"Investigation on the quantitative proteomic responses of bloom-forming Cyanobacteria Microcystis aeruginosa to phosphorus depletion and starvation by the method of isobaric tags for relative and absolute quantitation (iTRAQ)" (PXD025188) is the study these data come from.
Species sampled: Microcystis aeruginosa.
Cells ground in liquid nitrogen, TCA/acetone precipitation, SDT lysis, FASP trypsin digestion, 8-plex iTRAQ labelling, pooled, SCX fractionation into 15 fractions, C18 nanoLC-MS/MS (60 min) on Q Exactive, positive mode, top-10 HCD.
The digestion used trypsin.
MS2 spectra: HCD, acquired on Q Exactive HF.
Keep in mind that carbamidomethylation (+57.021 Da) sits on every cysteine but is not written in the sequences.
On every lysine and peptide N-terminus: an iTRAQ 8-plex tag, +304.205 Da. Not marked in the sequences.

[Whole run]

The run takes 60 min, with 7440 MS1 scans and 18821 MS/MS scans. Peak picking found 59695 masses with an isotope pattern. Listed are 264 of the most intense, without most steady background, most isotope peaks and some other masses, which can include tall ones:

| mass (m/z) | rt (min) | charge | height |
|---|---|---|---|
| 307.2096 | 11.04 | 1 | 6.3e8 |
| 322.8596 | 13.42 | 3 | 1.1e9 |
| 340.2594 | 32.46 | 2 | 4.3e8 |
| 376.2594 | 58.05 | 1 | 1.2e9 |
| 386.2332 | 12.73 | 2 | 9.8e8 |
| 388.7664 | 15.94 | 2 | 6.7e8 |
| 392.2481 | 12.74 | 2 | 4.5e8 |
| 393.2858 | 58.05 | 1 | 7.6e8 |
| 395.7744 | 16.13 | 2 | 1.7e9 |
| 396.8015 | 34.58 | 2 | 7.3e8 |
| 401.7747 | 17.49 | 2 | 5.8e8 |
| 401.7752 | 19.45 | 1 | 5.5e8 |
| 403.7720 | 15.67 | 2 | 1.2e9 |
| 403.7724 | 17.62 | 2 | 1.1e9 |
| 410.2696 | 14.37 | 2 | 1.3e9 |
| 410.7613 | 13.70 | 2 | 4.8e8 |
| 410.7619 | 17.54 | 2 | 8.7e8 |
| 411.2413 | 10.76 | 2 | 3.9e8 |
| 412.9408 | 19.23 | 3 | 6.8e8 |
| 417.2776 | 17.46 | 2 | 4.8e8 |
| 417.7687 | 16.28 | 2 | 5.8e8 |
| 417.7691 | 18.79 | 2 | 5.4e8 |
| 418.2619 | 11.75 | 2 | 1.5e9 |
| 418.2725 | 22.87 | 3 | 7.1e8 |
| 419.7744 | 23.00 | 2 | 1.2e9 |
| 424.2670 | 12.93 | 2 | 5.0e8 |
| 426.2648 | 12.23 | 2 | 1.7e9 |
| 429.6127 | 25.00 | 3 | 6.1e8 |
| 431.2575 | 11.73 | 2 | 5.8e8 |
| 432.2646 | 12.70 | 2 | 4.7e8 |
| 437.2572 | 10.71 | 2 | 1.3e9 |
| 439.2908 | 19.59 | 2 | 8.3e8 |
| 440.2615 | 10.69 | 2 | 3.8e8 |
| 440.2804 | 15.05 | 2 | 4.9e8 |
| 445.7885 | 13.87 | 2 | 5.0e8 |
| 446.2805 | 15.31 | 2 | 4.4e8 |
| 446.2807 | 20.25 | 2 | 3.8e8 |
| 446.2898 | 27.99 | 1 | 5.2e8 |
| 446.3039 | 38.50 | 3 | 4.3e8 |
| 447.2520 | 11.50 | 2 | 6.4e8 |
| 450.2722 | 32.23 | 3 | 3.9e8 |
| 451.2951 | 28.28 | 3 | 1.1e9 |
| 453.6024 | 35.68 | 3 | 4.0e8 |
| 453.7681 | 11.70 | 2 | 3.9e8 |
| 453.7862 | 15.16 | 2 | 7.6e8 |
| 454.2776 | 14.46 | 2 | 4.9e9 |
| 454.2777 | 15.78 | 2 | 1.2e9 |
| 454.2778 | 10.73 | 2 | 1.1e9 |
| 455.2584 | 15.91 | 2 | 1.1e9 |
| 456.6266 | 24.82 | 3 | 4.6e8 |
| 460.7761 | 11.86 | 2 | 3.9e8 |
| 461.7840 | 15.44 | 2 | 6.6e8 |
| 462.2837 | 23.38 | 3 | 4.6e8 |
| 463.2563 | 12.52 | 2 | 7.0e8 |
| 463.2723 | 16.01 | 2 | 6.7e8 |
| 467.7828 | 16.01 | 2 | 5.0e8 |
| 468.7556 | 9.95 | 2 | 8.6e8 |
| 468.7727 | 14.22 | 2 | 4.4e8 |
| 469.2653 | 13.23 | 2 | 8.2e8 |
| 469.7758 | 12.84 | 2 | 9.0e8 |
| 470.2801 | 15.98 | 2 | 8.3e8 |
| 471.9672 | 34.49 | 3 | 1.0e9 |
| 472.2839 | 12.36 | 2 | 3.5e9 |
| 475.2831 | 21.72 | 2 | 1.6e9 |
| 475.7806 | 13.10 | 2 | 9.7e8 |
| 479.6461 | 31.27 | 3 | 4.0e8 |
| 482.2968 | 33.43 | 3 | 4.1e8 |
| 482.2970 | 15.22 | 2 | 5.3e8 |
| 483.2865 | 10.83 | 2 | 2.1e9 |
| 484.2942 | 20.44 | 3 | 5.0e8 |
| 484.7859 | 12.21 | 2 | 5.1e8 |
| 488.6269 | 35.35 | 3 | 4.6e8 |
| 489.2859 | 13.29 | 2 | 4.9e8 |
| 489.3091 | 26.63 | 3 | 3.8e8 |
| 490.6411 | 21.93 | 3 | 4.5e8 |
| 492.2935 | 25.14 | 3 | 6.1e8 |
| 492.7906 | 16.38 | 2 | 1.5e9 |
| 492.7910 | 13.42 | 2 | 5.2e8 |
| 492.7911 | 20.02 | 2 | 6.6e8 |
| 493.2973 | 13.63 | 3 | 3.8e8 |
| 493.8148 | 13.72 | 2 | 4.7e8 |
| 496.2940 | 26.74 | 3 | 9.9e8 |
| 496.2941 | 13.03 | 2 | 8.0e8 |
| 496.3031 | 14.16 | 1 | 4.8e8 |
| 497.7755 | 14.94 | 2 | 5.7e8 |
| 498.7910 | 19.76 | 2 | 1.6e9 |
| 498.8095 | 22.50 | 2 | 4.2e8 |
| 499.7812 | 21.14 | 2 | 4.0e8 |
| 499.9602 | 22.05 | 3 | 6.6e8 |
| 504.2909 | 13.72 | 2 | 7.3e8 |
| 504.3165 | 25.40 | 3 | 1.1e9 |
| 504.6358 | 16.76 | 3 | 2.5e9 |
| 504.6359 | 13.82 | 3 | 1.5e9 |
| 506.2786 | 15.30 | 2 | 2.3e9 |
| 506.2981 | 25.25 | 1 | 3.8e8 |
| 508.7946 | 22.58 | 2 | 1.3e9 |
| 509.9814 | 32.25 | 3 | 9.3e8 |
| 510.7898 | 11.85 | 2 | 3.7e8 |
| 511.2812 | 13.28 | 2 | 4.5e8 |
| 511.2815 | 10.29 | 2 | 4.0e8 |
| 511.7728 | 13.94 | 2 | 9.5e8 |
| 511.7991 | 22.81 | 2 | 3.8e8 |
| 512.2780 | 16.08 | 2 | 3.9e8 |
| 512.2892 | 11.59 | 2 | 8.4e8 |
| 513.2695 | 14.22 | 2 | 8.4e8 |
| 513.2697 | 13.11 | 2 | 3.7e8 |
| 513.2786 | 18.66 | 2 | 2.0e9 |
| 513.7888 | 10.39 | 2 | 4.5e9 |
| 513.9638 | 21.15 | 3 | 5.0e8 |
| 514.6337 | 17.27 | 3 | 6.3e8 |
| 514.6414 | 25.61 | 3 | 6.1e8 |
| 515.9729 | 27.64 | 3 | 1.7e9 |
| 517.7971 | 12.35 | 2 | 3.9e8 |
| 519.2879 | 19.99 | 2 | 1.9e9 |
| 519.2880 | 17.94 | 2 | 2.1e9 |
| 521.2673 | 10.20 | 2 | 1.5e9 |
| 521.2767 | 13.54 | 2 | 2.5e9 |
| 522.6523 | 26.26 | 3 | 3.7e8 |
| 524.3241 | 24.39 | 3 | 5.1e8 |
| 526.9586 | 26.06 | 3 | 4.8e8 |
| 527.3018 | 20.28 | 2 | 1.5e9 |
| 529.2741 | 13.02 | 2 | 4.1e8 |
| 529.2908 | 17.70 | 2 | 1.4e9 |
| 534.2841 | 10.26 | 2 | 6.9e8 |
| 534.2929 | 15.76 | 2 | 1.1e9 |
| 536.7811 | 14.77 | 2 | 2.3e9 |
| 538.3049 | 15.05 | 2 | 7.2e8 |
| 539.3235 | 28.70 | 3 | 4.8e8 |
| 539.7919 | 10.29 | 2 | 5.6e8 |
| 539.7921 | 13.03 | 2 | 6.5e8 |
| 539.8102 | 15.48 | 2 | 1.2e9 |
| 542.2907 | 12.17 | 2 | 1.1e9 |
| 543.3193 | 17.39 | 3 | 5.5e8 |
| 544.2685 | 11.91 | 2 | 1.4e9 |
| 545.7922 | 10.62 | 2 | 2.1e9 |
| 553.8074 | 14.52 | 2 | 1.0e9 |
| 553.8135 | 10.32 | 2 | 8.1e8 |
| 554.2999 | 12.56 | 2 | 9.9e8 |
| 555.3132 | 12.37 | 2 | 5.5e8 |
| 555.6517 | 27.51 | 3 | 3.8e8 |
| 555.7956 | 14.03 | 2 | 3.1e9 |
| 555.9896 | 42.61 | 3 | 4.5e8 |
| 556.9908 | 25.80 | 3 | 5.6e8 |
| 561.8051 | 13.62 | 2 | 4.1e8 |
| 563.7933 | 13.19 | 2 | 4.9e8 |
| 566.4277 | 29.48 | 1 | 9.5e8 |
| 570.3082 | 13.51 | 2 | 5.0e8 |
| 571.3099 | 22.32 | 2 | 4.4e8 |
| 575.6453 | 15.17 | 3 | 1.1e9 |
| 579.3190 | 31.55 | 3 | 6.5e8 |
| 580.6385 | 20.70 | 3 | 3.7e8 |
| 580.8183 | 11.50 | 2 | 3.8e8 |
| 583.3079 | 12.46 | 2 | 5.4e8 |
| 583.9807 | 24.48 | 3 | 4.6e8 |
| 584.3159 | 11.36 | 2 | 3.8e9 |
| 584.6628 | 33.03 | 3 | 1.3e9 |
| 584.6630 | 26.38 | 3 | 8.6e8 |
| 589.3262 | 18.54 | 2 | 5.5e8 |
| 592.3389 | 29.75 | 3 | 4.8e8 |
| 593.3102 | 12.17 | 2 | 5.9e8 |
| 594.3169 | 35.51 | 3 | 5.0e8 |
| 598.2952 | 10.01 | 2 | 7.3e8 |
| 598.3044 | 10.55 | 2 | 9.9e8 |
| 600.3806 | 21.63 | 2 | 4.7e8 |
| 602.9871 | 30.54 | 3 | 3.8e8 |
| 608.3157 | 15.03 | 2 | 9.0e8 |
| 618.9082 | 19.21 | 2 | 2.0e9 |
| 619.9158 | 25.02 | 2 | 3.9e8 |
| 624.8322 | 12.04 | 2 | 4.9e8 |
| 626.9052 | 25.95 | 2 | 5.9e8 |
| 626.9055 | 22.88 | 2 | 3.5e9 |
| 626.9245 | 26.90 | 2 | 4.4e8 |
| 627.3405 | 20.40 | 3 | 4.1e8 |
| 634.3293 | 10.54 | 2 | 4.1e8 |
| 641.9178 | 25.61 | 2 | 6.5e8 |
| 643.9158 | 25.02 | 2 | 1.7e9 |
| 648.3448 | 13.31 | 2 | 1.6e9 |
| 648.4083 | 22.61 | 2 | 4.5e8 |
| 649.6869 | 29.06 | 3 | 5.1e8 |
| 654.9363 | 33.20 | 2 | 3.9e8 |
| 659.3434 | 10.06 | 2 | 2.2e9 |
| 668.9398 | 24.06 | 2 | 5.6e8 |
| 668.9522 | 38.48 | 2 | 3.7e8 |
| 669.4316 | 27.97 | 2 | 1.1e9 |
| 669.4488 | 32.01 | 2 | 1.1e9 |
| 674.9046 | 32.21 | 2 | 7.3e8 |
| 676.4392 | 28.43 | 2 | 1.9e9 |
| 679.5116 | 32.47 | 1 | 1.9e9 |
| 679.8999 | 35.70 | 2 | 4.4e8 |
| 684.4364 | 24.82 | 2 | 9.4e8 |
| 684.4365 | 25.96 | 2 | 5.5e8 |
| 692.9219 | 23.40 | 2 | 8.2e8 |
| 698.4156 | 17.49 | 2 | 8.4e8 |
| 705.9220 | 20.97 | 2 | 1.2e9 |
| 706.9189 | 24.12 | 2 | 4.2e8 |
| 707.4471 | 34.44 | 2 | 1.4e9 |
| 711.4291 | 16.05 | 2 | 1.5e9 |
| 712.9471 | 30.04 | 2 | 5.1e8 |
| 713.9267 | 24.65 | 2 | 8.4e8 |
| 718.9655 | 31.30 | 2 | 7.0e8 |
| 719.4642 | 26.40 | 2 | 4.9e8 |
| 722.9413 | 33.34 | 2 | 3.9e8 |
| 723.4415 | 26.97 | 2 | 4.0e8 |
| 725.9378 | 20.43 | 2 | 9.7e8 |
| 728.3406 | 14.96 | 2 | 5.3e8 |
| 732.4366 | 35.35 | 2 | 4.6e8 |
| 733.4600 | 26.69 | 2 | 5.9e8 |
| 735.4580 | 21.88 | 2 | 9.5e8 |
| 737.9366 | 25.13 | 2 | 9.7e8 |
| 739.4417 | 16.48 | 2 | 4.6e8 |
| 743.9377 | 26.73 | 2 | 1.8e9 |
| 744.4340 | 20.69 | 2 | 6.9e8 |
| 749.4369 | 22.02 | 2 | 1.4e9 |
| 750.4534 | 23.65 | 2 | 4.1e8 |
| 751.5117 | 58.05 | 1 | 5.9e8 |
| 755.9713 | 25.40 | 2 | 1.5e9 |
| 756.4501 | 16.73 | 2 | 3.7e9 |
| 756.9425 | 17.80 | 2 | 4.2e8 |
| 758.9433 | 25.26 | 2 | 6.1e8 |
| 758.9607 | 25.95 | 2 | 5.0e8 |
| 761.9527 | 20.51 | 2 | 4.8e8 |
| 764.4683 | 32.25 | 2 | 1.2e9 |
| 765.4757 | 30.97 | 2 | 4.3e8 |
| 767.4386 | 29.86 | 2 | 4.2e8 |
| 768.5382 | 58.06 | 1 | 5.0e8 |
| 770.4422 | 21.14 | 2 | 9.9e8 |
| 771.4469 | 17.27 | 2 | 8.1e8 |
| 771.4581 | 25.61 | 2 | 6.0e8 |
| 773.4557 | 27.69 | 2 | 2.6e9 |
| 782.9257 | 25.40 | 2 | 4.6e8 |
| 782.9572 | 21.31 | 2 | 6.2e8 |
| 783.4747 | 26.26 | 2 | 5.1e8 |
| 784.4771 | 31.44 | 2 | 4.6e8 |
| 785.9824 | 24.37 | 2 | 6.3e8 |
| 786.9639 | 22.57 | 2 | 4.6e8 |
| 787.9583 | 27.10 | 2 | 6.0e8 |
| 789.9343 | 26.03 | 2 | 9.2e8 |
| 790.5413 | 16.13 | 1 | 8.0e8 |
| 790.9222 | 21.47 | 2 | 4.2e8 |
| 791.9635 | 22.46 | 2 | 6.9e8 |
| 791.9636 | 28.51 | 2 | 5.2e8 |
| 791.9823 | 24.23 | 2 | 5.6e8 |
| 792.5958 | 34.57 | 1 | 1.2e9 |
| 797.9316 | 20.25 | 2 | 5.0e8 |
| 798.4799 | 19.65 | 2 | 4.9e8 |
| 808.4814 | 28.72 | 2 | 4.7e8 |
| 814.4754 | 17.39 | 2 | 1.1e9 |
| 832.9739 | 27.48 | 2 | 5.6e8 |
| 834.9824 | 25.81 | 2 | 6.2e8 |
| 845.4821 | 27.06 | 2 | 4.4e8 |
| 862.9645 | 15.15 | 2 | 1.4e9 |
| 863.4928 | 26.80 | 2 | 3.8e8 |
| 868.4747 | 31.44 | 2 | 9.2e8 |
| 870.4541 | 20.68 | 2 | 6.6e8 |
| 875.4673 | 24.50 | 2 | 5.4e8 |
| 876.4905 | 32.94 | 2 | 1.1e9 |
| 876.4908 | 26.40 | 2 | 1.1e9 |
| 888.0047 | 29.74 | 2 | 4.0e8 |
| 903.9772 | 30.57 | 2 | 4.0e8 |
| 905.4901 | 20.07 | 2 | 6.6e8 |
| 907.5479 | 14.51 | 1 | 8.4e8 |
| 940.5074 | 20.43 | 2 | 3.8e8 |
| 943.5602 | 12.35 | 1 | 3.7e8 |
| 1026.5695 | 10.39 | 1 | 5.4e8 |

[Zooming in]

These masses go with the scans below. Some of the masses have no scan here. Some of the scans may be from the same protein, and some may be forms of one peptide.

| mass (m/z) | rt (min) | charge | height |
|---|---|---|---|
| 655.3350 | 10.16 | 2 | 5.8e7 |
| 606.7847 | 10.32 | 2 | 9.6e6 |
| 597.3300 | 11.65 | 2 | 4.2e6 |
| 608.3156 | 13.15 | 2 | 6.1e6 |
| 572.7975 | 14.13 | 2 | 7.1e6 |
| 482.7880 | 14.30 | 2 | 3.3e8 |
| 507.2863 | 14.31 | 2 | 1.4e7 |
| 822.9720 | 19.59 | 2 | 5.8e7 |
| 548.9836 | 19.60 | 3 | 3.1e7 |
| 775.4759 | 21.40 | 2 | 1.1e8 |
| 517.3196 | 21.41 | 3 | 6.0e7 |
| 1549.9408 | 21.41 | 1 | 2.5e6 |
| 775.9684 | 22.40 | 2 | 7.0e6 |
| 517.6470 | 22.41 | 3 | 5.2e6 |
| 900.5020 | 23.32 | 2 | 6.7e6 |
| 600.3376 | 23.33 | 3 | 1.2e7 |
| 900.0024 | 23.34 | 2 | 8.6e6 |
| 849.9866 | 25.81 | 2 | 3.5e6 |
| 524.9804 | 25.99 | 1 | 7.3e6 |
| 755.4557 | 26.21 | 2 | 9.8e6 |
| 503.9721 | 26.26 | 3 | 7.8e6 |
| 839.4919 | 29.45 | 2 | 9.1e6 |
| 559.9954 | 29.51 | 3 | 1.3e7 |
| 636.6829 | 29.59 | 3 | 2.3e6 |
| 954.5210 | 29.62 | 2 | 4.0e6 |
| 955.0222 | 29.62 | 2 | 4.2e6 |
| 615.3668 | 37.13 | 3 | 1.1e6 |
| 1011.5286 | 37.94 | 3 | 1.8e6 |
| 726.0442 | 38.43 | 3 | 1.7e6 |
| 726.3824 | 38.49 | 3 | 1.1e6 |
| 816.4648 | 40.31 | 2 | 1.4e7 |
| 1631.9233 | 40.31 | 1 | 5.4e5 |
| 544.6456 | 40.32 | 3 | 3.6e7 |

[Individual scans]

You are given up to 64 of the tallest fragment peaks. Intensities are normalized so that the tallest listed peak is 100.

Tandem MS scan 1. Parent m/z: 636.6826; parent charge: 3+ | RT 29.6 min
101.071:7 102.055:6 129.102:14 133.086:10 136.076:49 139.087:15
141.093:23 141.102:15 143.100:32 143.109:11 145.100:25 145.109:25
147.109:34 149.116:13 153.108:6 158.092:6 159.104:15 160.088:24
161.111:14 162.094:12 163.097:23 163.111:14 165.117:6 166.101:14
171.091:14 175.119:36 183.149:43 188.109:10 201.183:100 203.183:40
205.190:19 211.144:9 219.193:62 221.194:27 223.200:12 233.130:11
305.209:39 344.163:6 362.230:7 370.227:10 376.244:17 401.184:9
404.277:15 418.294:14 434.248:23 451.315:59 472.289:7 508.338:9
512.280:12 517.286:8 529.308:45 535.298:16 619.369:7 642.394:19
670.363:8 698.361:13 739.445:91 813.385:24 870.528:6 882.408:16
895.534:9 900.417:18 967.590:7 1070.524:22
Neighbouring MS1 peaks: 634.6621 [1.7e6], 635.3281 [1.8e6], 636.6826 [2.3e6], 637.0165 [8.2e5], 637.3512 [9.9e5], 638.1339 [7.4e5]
Putative peptide: ETYN(deam)SLGVPIGPTVR
Probability correct: 0.99
Protein: Phycobilisome core component (apcF, B0JFY1)
Annotation: [(175.119, "y1+"), (472.289, "y4+"), (529.308, "y5+"), (642.394, "y6+"), (739.445, "y7+"), (370.227, "y7++"), (895.534, "y9+"), (434.248, "b1+"), (535.298, "b2+"), (698.361, "b3+"), (813.385, "b4+"), (900.417, "b5+"), (1070.524, "b7+"), (158.092, "y1-NH3+"), (512.280, "y5-NH3+"), (517.286, "b2-H2O+"), (882.408, "b5-H2O+"), (670.363, "a3+"), (102.055, "imm(E)"), (136.076, "imm(Y)")]

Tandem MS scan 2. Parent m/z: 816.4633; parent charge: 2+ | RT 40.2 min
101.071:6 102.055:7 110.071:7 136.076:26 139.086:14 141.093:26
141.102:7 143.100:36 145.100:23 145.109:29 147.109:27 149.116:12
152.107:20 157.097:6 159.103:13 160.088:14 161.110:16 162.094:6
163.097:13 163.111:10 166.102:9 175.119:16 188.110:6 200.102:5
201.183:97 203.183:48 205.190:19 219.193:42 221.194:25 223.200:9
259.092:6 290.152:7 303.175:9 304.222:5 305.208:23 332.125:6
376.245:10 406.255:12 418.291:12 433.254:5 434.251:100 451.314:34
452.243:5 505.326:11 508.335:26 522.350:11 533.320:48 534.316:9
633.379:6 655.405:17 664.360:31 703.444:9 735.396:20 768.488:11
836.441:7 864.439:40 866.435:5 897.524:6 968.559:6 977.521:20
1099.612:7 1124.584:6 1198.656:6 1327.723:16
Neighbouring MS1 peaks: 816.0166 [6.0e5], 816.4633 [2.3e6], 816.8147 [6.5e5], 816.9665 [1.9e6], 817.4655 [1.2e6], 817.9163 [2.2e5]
Putative peptide: EVMAELFGK
Probability correct: 0.99
Protein: Pyruvate dehydrogenase E1 component subunit alpha (pdhA, B0JTH0)
Annotation: [(451.314, "y1+"), (508.335, "y2+"), (655.405, "y3+"), (768.488, "y4+"), (897.524, "y5+"), (968.559, "y6+"), (1099.612, "y7+"), (1198.656, "y8+"), (434.251, "b1+"), (533.320, "b2+"), (664.360, "b3+"), (735.396, "b4+"), (864.439, "b5+"), (977.521, "b6+"), (1124.584, "b7+"), (406.255, "a1+"), (505.326, "a2+"), (836.441, "a5+"), (332.125, "int. MAE"), (102.055, "imm(E)"), (305.208, "cleaved tag")]

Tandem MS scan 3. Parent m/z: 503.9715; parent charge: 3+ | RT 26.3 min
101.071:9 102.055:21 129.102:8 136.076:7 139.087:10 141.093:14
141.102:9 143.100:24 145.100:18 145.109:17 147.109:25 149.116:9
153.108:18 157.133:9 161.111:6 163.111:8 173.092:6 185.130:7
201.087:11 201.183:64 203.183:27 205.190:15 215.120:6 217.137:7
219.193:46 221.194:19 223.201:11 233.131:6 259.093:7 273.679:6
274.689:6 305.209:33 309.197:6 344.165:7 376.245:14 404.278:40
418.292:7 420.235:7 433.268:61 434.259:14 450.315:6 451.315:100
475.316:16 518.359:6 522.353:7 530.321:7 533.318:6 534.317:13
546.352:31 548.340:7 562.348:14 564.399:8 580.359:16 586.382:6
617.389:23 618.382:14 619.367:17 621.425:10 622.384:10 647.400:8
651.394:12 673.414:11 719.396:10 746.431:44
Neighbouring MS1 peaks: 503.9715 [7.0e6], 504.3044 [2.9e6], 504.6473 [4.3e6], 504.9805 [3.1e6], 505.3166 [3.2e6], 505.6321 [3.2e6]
Putative peptide: QLAELAEK
Probability correct: 0.99
Protein: Glucokinase (MAE_18450, B0JWI7)
Annotation: [(451.315, "y1+"), (580.359, "y2+"), (651.394, "y3+"), (433.268, "b1+"), (546.352, "b2+"), (617.389, "b3+"), (746.431, "b4+"), (562.348, "y2-H2O+"), (530.321, "y7-H2O++"), (518.359, "a2+"), (101.071, "imm(Q)"), (102.055, "imm(E)"), (305.209, "cleaved tag")]

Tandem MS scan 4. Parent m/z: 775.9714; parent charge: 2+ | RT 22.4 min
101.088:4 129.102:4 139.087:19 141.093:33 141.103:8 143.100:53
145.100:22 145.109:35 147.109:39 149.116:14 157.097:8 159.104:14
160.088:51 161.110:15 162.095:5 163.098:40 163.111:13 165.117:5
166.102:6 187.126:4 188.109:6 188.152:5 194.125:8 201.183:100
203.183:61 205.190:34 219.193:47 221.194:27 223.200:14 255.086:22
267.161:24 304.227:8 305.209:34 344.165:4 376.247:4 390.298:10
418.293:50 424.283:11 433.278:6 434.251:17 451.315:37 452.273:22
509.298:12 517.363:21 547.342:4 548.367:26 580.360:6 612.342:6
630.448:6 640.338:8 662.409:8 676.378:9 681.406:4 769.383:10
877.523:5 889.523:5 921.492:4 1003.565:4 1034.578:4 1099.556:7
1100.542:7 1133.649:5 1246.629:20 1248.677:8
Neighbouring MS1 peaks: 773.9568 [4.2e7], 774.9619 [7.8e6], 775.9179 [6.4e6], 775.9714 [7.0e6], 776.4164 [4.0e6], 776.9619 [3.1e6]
Putative peptide: IVLGSN(deam)NPK
Probability correct: 0.90
Protein: UDP-glucose 6-dehydrogenase (MAE_18150, B0JWF7)
Annotation: [(451.315, "y1+"), (548.367, "y2+"), (662.409, "y3+"), (921.492, "y6+"), (1034.578, "y7+"), (1133.649, "y8+"), (418.293, "b1+"), (517.363, "b2+"), (630.448, "b3+"), (889.523, "b6+"), (1003.565, "b7+"), (390.298, "a1+"), (305.209, "cleaved tag")]

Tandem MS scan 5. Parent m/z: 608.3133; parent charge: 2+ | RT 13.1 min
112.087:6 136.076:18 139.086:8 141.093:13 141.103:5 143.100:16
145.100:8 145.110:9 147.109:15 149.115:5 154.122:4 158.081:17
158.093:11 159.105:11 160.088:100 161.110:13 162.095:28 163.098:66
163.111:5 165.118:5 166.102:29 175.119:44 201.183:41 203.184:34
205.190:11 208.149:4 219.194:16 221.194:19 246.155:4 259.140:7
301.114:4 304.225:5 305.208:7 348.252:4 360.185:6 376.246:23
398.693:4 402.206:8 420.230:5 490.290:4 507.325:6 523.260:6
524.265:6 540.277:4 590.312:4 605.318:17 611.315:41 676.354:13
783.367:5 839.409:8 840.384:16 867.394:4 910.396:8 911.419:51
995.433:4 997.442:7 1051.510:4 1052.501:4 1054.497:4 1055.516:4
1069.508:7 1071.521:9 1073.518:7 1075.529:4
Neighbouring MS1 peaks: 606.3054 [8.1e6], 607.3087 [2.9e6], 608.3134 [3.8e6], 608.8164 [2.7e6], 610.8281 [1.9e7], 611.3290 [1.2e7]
Putative peptide: AGGN(deam)AYTTR
Probability correct: 0.99
Protein: Phycobilisome core component (apcF, B0JFY1)
Annotation: [(175.119, "y1+"), (540.277, "y4+"), (611.315, "y5+"), (783.367, "y7+"), (840.384, "y8+"), (376.246, "b1+"), (490.290, "b3+"), (605.318, "b4+"), (676.354, "b5+"), (839.409, "b6+"), (158.093, "y1-NH3+"), (259.140, "y2-NH3+"), (360.185, "y3-NH3+"), (523.260, "y4-NH3+"), (348.252, "a1+"), (301.114, "int. GGN(deam)A"), (112.087, "imm(R-NH3)"), (136.076, "imm(Y)")]

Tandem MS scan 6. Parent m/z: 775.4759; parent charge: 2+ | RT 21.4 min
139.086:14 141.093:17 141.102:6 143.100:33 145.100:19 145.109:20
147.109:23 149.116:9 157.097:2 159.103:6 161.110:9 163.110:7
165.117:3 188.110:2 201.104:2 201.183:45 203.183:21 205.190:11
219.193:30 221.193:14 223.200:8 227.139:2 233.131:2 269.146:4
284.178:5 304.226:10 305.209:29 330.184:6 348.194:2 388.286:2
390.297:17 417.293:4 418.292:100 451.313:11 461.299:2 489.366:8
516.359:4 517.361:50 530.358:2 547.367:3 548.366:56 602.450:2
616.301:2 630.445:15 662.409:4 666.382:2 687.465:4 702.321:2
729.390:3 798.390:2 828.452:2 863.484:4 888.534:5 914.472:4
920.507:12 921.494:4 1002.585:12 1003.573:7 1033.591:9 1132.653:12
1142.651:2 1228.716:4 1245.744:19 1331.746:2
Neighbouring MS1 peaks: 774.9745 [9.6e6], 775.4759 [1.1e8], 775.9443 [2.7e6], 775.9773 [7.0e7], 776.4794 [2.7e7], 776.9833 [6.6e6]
Relative to scan 4, the neutral mass is about 0.99 Da lighter. Recurring here: that scan's b1+, b2+, b3+, y1+, y2+ and y3+. Moved by the same mass: scan 4's b6+ to 888.534, b7+ to 1002.585, y6+ to 920.507, y7+ to 1033.591, y8+ to 1132.653.
Putative peptide: IVLGSNNPK
Probability correct: 0.99
Protein: UDP-glucose 6-dehydrogenase (MAE_18150, B0JWF7)
Annotation: [(451.313, "y1+"), (548.366, "y2+"), (662.409, "y3+"), (863.484, "y5+"), (920.507, "y6+"), (1033.591, "y7+"), (1132.653, "y8+"), (418.292, "b1+"), (517.361, "b2+"), (630.445, "b3+"), (687.465, "b4+"), (888.534, "b6+"), (1002.585, "b7+"), (530.358, "y2-H2O+"), (390.297, "a1+"), (489.366, "a2+"), (602.450, "a3+"), (305.209, "cleaved tag")]

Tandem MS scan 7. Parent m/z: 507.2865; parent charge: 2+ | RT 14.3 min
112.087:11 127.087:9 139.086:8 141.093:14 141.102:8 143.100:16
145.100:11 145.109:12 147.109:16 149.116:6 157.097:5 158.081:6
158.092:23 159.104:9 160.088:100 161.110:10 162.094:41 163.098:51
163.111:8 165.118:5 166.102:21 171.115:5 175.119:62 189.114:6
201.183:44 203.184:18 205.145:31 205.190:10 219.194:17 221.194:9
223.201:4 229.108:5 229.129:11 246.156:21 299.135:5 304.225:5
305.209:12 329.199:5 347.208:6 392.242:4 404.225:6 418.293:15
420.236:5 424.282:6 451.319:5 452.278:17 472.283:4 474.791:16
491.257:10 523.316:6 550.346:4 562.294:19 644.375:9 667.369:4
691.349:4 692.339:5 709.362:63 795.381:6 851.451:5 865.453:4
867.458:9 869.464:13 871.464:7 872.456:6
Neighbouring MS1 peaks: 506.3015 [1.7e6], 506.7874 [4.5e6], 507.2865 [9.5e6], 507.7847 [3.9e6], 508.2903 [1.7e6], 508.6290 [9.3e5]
Putative peptide: FASGTAR
Probability correct: 0.99
Protein: Phycobilisome core component (apcF, B0JFY1)
Annotation: [(175.119, "y1+"), (246.156, "y2+"), (347.208, "y3+"), (404.225, "y4+"), (491.257, "y5+"), (562.294, "y6+"), (452.278, "b1+"), (523.316, "b2+"), (667.369, "b4+"), (158.092, "y1-NH3+"), (229.129, "y2-NH3+"), (424.282, "a1+"), (112.087, "imm(R-NH3)")]

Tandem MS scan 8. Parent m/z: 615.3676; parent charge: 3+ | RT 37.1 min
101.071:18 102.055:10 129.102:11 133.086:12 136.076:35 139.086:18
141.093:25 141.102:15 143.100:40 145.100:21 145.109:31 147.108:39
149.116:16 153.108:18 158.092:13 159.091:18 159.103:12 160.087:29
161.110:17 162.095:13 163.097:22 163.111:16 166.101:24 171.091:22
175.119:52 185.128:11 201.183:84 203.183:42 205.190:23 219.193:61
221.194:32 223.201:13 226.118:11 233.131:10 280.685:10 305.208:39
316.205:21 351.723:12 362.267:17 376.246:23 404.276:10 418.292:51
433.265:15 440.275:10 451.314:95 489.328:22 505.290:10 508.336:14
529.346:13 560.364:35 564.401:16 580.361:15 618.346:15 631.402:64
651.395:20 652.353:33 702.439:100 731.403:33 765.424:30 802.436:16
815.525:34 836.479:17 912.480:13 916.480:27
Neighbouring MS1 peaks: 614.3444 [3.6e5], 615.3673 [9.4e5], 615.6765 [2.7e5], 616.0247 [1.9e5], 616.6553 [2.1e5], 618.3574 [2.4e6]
Putative peptide: LAAAALINAN(deam)SAALVR
Probability correct: 0.90
Protein: Phycobilisome core component (apcF, B0JFY1)
Annotation: [(175.119, "y1+"), (529.346, "y5+"), (731.403, "y7+"), (802.436, "y8+"), (916.480, "y9+"), (418.292, "b1+"), (489.328, "b2+"), (560.364, "b3+"), (631.402, "b4+"), (702.439, "b5+"), (815.525, "b6+"), (158.092, "y1-NH3+"), (305.208, "cleaved tag")]

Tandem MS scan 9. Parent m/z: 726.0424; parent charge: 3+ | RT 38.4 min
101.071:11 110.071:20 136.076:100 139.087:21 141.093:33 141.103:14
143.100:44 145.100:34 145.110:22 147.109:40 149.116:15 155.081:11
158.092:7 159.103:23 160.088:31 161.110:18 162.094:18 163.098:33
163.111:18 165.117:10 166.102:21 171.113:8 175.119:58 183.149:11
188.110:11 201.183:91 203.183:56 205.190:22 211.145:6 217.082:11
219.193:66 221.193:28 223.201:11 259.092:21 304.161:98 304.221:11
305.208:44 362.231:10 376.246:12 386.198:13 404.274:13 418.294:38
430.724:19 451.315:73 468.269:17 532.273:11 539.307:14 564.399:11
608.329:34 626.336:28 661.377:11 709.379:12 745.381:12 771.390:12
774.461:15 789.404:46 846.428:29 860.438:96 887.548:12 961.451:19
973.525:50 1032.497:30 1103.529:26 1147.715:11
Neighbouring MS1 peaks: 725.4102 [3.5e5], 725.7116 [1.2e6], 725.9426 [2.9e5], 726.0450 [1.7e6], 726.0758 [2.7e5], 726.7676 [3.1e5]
Putative peptide: YASYALVAADTNVLDER as its M+1 isotope
Probability correct: 0.99
Protein: Phycobilisome core component (apcF, B0JFY1)
Annotation: [(175.119, "y1+"), (304.161, "y2+"), (532.273, "y4+"), (745.381, "y6+"), (846.428, "y7+"), (961.451, "y8+"), (1032.497, "y9+"), (1103.529, "y10+"), (468.269, "b1+"), (539.307, "b2+"), (626.336, "b3+"), (789.404, "b4+"), (860.438, "b5+"), (973.525, "b6+"), (158.092, "y1-NH3+"), (608.329, "b3-H2O+"), (771.390, "b4-H2O+"), (136.076, "imm(Y)")]

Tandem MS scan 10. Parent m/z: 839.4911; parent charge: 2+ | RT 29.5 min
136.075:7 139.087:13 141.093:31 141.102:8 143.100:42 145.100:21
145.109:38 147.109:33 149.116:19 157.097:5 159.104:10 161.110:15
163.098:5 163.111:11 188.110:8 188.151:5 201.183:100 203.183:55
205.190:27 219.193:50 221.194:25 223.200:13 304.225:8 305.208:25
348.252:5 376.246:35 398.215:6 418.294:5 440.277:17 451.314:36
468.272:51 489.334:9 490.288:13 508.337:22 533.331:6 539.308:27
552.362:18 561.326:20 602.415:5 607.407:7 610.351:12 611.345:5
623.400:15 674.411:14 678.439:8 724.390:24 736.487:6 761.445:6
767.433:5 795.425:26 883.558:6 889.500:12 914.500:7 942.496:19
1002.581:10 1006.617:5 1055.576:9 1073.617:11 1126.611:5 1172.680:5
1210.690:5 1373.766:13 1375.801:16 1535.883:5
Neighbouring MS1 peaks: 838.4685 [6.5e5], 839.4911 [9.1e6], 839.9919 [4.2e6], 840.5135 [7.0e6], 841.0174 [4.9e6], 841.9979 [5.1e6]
Putative peptide: YAANAFLATK
Probability correct: 0.99
Protein: UDP-glucose 6-dehydrogenase (MAE_18150, B0JWF7)
Annotation: [(451.314, "y1+"), (552.362, "y2+"), (623.400, "y3+"), (736.487, "y4+"), (883.558, "y5+"), (1210.690, "y9+"), (468.272, "b1+"), (539.308, "b2+"), (610.351, "b3+"), (724.390, "b4+"), (795.425, "b5+"), (942.496, "b6+"), (1055.576, "b7+"), (1126.611, "b8+"), (561.326, "y8-H2O++"), (440.277, "a1+"), (767.433, "a5+"), (914.500, "a6+"), (136.075, "imm(Y)")]

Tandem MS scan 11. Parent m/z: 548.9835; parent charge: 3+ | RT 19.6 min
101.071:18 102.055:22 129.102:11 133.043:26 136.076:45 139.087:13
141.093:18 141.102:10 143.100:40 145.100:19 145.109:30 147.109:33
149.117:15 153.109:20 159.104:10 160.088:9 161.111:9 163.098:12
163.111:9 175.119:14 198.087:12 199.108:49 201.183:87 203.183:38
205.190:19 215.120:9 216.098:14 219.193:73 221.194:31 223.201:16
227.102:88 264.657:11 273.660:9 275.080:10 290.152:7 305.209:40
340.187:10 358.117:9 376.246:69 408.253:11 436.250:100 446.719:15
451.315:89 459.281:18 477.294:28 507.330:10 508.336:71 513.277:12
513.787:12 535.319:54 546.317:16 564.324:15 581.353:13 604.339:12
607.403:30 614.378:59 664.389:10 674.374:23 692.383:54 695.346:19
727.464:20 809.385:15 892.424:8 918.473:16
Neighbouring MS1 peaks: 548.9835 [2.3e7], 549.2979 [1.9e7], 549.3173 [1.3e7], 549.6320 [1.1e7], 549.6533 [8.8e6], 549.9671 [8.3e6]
Putative peptide: ATSQPEIYK
Probability correct: 0.99
Protein: Pyruvate dehydrogenase E1 component subunit alpha (pdhA, B0JTH0)
Annotation: [(451.315, "y1+"), (614.378, "y2+"), (727.464, "y3+"), (376.246, "b1+"), (477.294, "b2+"), (564.324, "b3+"), (692.383, "b4+"), (918.473, "b6+"), (459.281, "b2-H2O+"), (546.317, "b3-H2O+"), (674.374, "b4-H2O+"), (664.389, "a4+"), (340.187, "int. PEI"), (101.071, "imm(Q)"), (102.055, "imm(E)"), (136.076, "imm(Y)"), (305.209, "cleaved tag")]

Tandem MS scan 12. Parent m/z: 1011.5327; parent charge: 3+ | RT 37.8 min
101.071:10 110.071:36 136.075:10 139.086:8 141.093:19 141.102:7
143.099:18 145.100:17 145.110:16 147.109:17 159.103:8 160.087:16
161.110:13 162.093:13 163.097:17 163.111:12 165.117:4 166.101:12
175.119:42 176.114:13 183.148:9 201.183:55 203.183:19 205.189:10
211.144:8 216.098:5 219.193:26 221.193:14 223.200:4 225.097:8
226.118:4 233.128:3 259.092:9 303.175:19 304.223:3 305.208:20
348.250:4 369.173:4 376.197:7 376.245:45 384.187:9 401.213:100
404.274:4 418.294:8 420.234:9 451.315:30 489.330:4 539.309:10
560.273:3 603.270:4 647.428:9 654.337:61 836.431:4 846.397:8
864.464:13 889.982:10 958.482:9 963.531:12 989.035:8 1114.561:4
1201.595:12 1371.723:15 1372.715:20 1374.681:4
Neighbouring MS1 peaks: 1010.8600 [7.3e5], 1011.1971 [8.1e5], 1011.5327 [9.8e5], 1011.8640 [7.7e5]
Putative peptide: AYDPIVSQSGLSHGLSGVIIESDPER as its M+2 isotope
Probability correct: 0.90
Protein: UDP-glucose 6-dehydrogenase (MAE_18150, B0JWF7)
Annotation: [(175.119, "y1+"), (401.213, "y3+"), (603.270, "y5+"), (958.482, "y8+"), (1114.561, "y10+"), (1201.595, "y11+"), (1371.723, "y13+"), (376.245, "b1+"), (539.309, "b2+"), (654.337, "b3+"), (864.464, "b5+"), (963.531, "b6+"), (384.187, "y3-NH3+"), (348.250, "a1+"), (183.148, "int. PI-CO"), (211.144, "int. PI"), (216.098, "int. SQ"), (225.097, "int. SH"), (101.071, "imm(Q)"), (110.071, "imm(H)"), (136.075, "imm(Y)"), (1372.715, "y13+ isotope")]

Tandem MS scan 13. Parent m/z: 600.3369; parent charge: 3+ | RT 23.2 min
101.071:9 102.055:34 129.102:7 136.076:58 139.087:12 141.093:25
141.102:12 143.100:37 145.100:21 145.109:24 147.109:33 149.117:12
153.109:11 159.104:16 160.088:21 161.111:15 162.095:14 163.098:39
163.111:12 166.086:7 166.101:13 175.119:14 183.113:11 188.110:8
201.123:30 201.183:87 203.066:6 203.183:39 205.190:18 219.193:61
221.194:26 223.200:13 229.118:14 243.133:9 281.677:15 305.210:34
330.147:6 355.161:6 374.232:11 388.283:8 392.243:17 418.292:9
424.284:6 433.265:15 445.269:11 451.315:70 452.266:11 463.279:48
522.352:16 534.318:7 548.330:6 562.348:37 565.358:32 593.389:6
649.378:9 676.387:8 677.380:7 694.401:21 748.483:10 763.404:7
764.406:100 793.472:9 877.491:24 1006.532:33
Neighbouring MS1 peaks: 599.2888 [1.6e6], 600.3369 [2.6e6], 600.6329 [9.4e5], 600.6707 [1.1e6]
Putative peptide: SAVSDLEVENK
Probability correct: 0.99
Protein: Valine--tRNA ligase (valS, B0JL75)
Annotation: [(451.315, "y1+"), (565.358, "y2+"), (694.401, "y3+"), (793.472, "y4+"), (392.243, "b1+"), (463.279, "b2+"), (562.348, "b3+"), (649.378, "b4+"), (764.406, "b5+"), (877.491, "b6+"), (1006.532, "b7+"), (548.330, "y2-NH3+"), (676.387, "y3-H2O+"), (677.380, "y3-NH3+"), (445.269, "b2-H2O+"), (102.055, "imm(E)"), (305.210, "cleaved tag")]

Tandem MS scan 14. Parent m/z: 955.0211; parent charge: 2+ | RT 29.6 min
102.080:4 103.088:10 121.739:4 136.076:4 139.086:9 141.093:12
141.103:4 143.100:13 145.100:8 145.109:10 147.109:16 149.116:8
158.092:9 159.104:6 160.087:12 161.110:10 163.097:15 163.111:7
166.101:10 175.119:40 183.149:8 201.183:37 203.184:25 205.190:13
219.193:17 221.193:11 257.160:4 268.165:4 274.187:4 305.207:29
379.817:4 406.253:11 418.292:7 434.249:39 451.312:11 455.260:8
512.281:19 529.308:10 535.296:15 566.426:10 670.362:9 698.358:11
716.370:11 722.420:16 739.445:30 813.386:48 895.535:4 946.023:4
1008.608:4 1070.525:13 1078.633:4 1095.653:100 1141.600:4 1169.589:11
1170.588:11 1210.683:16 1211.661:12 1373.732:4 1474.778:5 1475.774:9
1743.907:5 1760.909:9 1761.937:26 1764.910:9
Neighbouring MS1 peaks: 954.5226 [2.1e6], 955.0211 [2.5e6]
Putative peptide: ETYN(deam)SLGVPIGPTVR as its M+1 isotope
Probability correct: 0.90
Protein: Phycobilisome core component (apcF, B0JFY1)
Annotation: [(175.119, "y1+"), (274.187, "y2+"), (529.308, "y5+"), (739.445, "y7+"), (895.535, "y9+"), (1008.608, "y10+"), (1095.653, "y11+"), (1210.683, "y12+"), (1373.732, "y13+"), (1474.778, "y14+"), (434.249, "b1+"), (535.296, "b2+"), (698.358, "b3+"), (813.386, "b4+"), (1070.525, "b7+"), (1169.589, "b8+"), (158.092, "y1-NH3+"), (257.160, "y2-NH3+"), (455.260, "y4-NH3+"), (512.281, "y5-NH3+"), (722.420, "y7-NH3+"), (1078.633, "y11-NH3+"), (406.253, "a1+"), (670.362, "a3+"), (1141.600, "a8+"), (946.023, "precursor-NH3++"), (268.165, "int. PIG"), (136.076, "imm(Y)"), (1170.588, "b8+ isotope"), (1475.774, "y14+ isotope")]

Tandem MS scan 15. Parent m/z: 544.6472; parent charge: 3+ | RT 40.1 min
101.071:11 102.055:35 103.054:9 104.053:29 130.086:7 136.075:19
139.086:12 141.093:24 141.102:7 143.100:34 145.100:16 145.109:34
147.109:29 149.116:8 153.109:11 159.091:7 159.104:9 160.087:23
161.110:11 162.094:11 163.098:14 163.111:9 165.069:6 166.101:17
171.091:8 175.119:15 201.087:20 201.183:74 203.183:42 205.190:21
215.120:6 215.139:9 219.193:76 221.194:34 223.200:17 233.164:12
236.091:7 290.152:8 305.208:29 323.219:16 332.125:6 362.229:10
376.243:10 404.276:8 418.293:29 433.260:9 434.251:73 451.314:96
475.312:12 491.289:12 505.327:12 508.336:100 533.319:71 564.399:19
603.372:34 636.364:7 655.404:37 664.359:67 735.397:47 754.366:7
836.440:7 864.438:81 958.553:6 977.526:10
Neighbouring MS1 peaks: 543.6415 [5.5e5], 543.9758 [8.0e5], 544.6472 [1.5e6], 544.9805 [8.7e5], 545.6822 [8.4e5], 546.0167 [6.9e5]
The same neutral mass as scan 2, at another charge and at about the same time. Recurring here: scan 2's b2+, b3+, b4+, b5+, b6+, y1+, y2+ and y3+.
Putative peptide: EVMAELFGK
Probability correct: 0.99
Protein: Pyruvate dehydrogenase E1 component subunit alpha (pdhA, B0JTH0)
Annotation: [(451.314, "y1+"), (508.336, "y2+"), (655.404, "y3+"), (434.251, "b1+"), (533.319, "b2+"), (664.359, "b3+"), (735.397, "b4+"), (864.438, "b5+"), (977.526, "b6+"), (505.327, "a2+"), (636.364, "a3+"), (836.440, "a5+"), (201.087, "int. AE"), (332.125, "int. MAE"), (102.055, "imm(E)"), (104.053, "imm(M)"), (305.208, "cleaved tag")]

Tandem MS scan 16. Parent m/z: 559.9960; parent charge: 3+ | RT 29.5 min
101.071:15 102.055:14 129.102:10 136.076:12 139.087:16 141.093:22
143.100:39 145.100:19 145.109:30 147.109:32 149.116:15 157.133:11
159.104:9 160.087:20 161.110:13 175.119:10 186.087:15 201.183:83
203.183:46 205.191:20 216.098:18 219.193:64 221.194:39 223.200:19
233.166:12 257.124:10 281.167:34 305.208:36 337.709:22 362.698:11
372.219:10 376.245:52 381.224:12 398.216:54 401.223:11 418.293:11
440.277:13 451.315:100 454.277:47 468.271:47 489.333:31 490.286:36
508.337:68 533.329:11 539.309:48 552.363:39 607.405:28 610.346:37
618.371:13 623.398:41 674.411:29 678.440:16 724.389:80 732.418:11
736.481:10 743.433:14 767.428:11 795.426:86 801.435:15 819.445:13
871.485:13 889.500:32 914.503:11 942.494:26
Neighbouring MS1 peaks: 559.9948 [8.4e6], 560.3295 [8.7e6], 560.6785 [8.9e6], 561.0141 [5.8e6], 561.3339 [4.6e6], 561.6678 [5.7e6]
Same neutral mass as scan 10, at another charge and at about the same time. Shared peaks include that scan's b3+, b4+, b5+, b6+, y1+, y2+, y3+ and y4+.
Putative peptide: YAANAFLATK
Probability correct: 0.99
Protein: UDP-glucose 6-dehydrogenase (MAE_18150, B0JWF7)
Annotation: [(451.315, "y1+"), (552.363, "y2+"), (623.398, "y3+"), (736.481, "y4+"), (468.271, "b1+"), (539.309, "b2+"), (610.346, "b3+"), (724.389, "b4+"), (795.426, "b5+"), (942.494, "b6+"), (440.277, "a1+"), (767.428, "a5+"), (914.503, "a6+"), (257.124, "int. AAN"), (136.076, "imm(Y)"), (305.208, "cleaved tag")]

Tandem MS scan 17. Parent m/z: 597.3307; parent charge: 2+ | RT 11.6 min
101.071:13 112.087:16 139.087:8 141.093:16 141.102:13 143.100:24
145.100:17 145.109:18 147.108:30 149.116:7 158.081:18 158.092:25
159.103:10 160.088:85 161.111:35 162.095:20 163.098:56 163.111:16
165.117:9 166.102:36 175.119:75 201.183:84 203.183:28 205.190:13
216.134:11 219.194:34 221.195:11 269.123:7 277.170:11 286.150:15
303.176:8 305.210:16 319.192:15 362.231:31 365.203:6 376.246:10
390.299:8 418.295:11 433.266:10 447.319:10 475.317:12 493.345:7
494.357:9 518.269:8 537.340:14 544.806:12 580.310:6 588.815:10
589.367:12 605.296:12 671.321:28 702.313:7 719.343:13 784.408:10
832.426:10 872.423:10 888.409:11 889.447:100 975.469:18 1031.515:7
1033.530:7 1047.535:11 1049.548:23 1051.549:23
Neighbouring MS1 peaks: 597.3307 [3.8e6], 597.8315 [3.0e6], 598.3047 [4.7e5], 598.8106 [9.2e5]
Putative peptide: GLNSSQQR
Probability correct: 0.90
Protein: Putative peptidase (MAE_19490, B0JXE4)
Annotation: [(175.119, "y1+"), (303.176, "y2+"), (518.269, "y4+"), (605.296, "y5+"), (719.343, "y6+"), (832.426, "y7+"), (362.231, "b1+"), (475.317, "b2+"), (589.367, "b3+"), (158.092, "y1-NH3+"), (286.150, "y2-NH3+"), (702.313, "y6-NH3+"), (447.319, "a2+"), (588.815, "precursor-NH3++"), (101.071, "imm(Q)"), (112.087, "imm(R-NH3)"), (305.210, "cleaved tag")]

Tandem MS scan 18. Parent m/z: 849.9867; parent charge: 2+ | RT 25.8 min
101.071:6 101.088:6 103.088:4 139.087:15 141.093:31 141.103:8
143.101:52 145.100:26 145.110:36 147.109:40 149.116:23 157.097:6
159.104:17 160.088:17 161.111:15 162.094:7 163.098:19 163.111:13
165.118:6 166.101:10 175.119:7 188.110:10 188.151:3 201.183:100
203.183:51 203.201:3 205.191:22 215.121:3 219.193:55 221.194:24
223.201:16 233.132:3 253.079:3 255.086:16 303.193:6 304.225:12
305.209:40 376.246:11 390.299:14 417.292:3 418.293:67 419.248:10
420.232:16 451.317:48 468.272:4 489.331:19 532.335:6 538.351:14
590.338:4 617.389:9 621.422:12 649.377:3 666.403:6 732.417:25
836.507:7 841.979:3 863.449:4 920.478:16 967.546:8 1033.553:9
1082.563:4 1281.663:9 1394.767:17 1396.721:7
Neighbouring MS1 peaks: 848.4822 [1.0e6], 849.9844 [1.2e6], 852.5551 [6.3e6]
Putative peptide: LAQDMGIQSK
Probability correct: 0.99
Protein: Penicillin-binding protein (MAE_39090, B0JQ07)
Annotation: [(451.317, "y1+"), (538.351, "y2+"), (666.403, "y3+"), (836.507, "y5+"), (967.546, "y6+"), (1082.563, "y7+"), (1281.663, "y9+"), (418.293, "b1+"), (489.331, "b2+"), (617.389, "b3+"), (732.417, "b4+"), (863.449, "b5+"), (920.478, "b6+"), (1033.553, "b7+"), (649.377, "y3-NH3+"), (390.299, "a1+"), (101.071, "imm(Q)"), (305.209, "cleaved tag")]

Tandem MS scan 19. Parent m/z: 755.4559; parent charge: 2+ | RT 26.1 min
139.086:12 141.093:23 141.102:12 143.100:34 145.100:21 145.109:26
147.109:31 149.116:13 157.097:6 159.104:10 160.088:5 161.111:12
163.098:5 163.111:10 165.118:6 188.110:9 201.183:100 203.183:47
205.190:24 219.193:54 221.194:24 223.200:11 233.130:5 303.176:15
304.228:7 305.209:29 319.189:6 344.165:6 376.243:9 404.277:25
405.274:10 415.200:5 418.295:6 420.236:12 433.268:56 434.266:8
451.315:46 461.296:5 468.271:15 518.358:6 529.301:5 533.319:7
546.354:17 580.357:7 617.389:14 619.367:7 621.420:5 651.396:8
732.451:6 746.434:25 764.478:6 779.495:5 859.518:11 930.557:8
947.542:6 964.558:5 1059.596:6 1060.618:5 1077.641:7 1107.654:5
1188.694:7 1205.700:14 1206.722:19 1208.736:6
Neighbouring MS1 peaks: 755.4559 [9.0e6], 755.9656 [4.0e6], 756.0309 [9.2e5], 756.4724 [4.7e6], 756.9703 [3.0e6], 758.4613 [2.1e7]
The same neutral mass as scan 3, at another charge and at about the same time. The peaks in common include scan 3's b1+, b2+, b3+, b4+, y1+, y2+ and y3+.
Putative peptide: QLAELAEK
Probability correct: 0.99
Protein: Glucokinase (MAE_18450, B0JWI7)
Annotation: [(451.315, "y1+"), (580.357, "y2+"), (651.396, "y3+"), (764.478, "y4+"), (964.558, "y6+"), (1077.641, "y7+"), (433.268, "b1+"), (546.354, "b2+"), (617.389, "b3+"), (746.434, "b4+"), (859.518, "b5+"), (930.557, "b6+"), (1059.596, "b7+"), (1060.618, "y7-NH3+"), (405.274, "a1+"), (518.358, "a2+"), (305.209, "cleaved tag")]

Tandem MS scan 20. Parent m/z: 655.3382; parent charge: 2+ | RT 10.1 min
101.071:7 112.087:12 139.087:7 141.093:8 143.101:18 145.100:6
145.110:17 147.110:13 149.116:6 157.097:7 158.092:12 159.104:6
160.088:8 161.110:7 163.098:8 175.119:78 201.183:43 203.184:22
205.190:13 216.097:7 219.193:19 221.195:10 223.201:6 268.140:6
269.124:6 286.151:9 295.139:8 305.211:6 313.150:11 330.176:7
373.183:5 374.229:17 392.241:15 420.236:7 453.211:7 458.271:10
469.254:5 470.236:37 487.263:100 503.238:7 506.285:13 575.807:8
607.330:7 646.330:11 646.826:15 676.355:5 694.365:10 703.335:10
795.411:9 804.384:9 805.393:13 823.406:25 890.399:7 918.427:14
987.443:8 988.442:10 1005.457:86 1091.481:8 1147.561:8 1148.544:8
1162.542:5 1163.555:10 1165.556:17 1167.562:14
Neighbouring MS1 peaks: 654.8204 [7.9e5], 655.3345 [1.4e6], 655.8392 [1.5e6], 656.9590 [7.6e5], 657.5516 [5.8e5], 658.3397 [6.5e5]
Putative peptide: SNTSEPSQR
Probability correct: 0.90
Protein: Penicillin-binding protein (MAE_39090, B0JQ07)
Annotation: [(175.119, "y1+"), (487.263, "y4+"), (703.335, "y6+"), (804.384, "y7+"), (918.427, "y8+"), (392.241, "b1+"), (506.285, "b2+"), (607.330, "b3+"), (694.365, "b4+"), (823.406, "b5+"), (158.092, "y1-NH3+"), (286.151, "y2-NH3+"), (373.183, "y3-NH3+"), (469.254, "y4-H2O+"), (470.236, "y4-NH3+"), (676.355, "b4-H2O+"), (805.393, "b5-H2O+"), (795.411, "a5+"), (646.330, "precursor-H2O++"), (646.826, "precursor-NH3++"), (216.097, "int. NT"), (295.139, "int. PSQ-H2O"), (313.150, "int. PSQ"), (101.071, "imm(Q)"), (112.087, "imm(R-NH3)"), (305.211, "cleaved tag")]

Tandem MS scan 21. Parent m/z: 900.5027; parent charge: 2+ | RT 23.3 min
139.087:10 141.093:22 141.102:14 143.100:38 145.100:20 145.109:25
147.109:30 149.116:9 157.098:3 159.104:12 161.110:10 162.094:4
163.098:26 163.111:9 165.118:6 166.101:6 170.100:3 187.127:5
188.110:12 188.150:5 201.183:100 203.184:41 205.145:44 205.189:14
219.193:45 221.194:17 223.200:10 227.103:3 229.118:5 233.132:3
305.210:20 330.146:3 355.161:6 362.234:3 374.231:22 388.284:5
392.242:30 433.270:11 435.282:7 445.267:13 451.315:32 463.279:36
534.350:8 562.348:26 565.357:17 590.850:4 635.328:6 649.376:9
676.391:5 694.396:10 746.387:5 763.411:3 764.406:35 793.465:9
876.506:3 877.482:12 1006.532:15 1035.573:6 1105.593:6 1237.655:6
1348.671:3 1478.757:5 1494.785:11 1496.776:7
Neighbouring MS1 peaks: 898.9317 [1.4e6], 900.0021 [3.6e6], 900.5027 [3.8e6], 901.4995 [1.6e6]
Putative peptide: SAVSDLEVENK as its M+1 isotope
Probability correct: 0.99
Protein: Valine--tRNA ligase (valS, B0JL75)
Annotation: [(451.315, "y1+"), (565.357, "y2+"), (694.396, "y3+"), (793.465, "y4+"), (1035.573, "y6+"), (1237.655, "y8+"), (392.242, "b1+"), (463.279, "b2+"), (562.348, "b3+"), (649.376, "b4+"), (764.406, "b5+"), (877.482, "b6+"), (1006.532, "b7+"), (1105.593, "b8+"), (1348.671, "b10+"), (676.391, "y3-H2O+"), (445.267, "b2-H2O+"), (746.387, "b5-H2O+"), (435.282, "a2+"), (534.350, "a3+"), (305.210, "cleaved tag")]

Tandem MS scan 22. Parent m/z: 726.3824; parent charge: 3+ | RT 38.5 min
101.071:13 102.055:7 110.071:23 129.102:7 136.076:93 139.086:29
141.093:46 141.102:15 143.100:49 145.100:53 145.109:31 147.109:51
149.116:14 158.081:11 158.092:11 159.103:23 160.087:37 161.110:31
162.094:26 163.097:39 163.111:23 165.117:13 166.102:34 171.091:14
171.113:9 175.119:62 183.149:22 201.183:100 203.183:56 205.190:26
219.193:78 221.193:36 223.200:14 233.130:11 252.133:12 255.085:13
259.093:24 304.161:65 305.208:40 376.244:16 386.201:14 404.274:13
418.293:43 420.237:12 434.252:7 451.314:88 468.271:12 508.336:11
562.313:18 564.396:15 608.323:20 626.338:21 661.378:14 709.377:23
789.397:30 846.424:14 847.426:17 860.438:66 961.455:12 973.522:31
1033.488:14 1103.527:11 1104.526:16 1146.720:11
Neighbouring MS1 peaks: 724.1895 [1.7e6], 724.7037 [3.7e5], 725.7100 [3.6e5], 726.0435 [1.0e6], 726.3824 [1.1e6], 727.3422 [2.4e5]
Putative peptide: YASYALVAADTNVLDER as its M+2 isotope
Probability correct: 0.99
Protein: Phycobilisome core component (apcF, B0JFY1)
Annotation: [(175.119, "y1+"), (304.161, "y2+"), (846.424, "y7+"), (961.455, "y8+"), (1103.527, "y10+"), (468.271, "b1+"), (626.338, "b3+"), (789.397, "b4+"), (860.438, "b5+"), (973.522, "b6+"), (158.092, "y1-NH3+"), (608.323, "b3-H2O+"), (102.055, "imm(E)"), (136.076, "imm(Y)"), (305.208, "cleaved tag"), (847.426, "y7+ isotope"), (1104.526, "y10+ isotope")]

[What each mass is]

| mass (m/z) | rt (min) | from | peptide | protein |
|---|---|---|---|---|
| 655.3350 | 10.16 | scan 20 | SNTSEPSQR | Penicillin-binding protein (B0JQ07) |
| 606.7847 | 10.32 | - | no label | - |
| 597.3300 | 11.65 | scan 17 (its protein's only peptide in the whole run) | GLNSSQQR | Putative peptidase (B0JXE4) (rests on one peptide) |
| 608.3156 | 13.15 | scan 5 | AGGN(deam)AYTTR | apcF |
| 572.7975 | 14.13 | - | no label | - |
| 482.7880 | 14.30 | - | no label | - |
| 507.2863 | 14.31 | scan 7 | FASGTAR | apcF |
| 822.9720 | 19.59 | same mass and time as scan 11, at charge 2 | ATSQPEIYK | pdhA |
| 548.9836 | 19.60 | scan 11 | ATSQPEIYK | pdhA |
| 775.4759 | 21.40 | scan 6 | IVLGSNNPK | UDP-glucose 6-dehydrogenase (B0JWF7) |
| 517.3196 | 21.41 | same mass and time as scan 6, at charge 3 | IVLGSNNPK | UDP-glucose 6-dehydrogenase (B0JWF7) |
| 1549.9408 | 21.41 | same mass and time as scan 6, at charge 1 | IVLGSNNPK | UDP-glucose 6-dehydrogenase (B0JWF7) |
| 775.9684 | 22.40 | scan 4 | IVLGSN(deam)NPK | UDP-glucose 6-dehydrogenase (B0JWF7) |
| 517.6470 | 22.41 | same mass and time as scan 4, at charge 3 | IVLGSN(deam)NPK | UDP-glucose 6-dehydrogenase (B0JWF7) |
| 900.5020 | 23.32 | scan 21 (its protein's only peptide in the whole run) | SAVSDLEVENK as its M+1 isotope | valS (rests on one peptide) |
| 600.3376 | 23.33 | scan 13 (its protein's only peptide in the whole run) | SAVSDLEVENK | valS (rests on one peptide) |
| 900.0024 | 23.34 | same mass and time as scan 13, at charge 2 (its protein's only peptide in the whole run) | SAVSDLEVENK | valS (rests on one peptide) |
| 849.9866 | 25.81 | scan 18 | LAQDMGIQSK | Penicillin-binding protein (B0JQ07) |
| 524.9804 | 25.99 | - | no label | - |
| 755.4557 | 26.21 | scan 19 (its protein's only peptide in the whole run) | QLAELAEK | Glucokinase (B0JWI7) (rests on one peptide) |
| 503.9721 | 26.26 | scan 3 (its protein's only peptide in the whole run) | QLAELAEK | Glucokinase (B0JWI7) (rests on one peptide) |
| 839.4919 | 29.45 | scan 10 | YAANAFLATK | UDP-glucose 6-dehydrogenase (B0JWF7) |
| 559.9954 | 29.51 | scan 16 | YAANAFLATK | UDP-glucose 6-dehydrogenase (B0JWF7) |
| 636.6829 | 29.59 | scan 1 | ETYN(deam)SLGVPIGPTVR | apcF |
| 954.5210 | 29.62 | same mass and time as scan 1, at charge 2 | ETYN(deam)SLGVPIGPTVR | apcF |
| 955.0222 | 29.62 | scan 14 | ETYN(deam)SLGVPIGPTVR as its M+1 isotope | apcF |
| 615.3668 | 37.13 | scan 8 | LAAAALINAN(deam)SAALVR | apcF |
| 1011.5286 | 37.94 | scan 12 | AYDPIVSQSGLSHGLSGVIIESDPER as its M+2 isotope | UDP-glucose 6-dehydrogenase (B0JWF7) |
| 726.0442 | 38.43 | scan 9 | YASYALVAADTNVLDER as its M+1 isotope | apcF |
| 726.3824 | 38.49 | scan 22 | YASYALVAADTNVLDER as its M+2 isotope | apcF |
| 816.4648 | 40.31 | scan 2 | EVMAELFGK | pdhA |
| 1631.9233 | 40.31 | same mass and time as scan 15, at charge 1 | EVMAELFGK | pdhA |
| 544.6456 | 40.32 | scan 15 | EVMAELFGK | pdhA |

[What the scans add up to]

- Scans 1, 5, 7, 8, 9, 14 and 22: 5 peptides of Phycobilisome core component (apcF, B0JFY1). These scans cover residues 31-53, 69-77, 92-108 and 115-129 of its 169 residues.
- Scans 2, 11 and 15: 2 peptides of Pyruvate dehydrogenase E1 component subunit alpha (pdhA, B0JTH0). These scans cover residues 95-103 and 207-215 of its 344 residues.
- Scans 4, 6, 10, 12 and 16: 3 peptides of UDP-glucose 6-dehydrogenase (MAE_18150, B0JWF7). These scans cover residues 187-195, 236-245 and 378-403 of its 461 residues.
- Scans 18 and 20: 2 peptides of Penicillin-binding protein (MAE_39090, B0JQ07). These scans cover residues 670-679 and 894-902 of its 966 residues.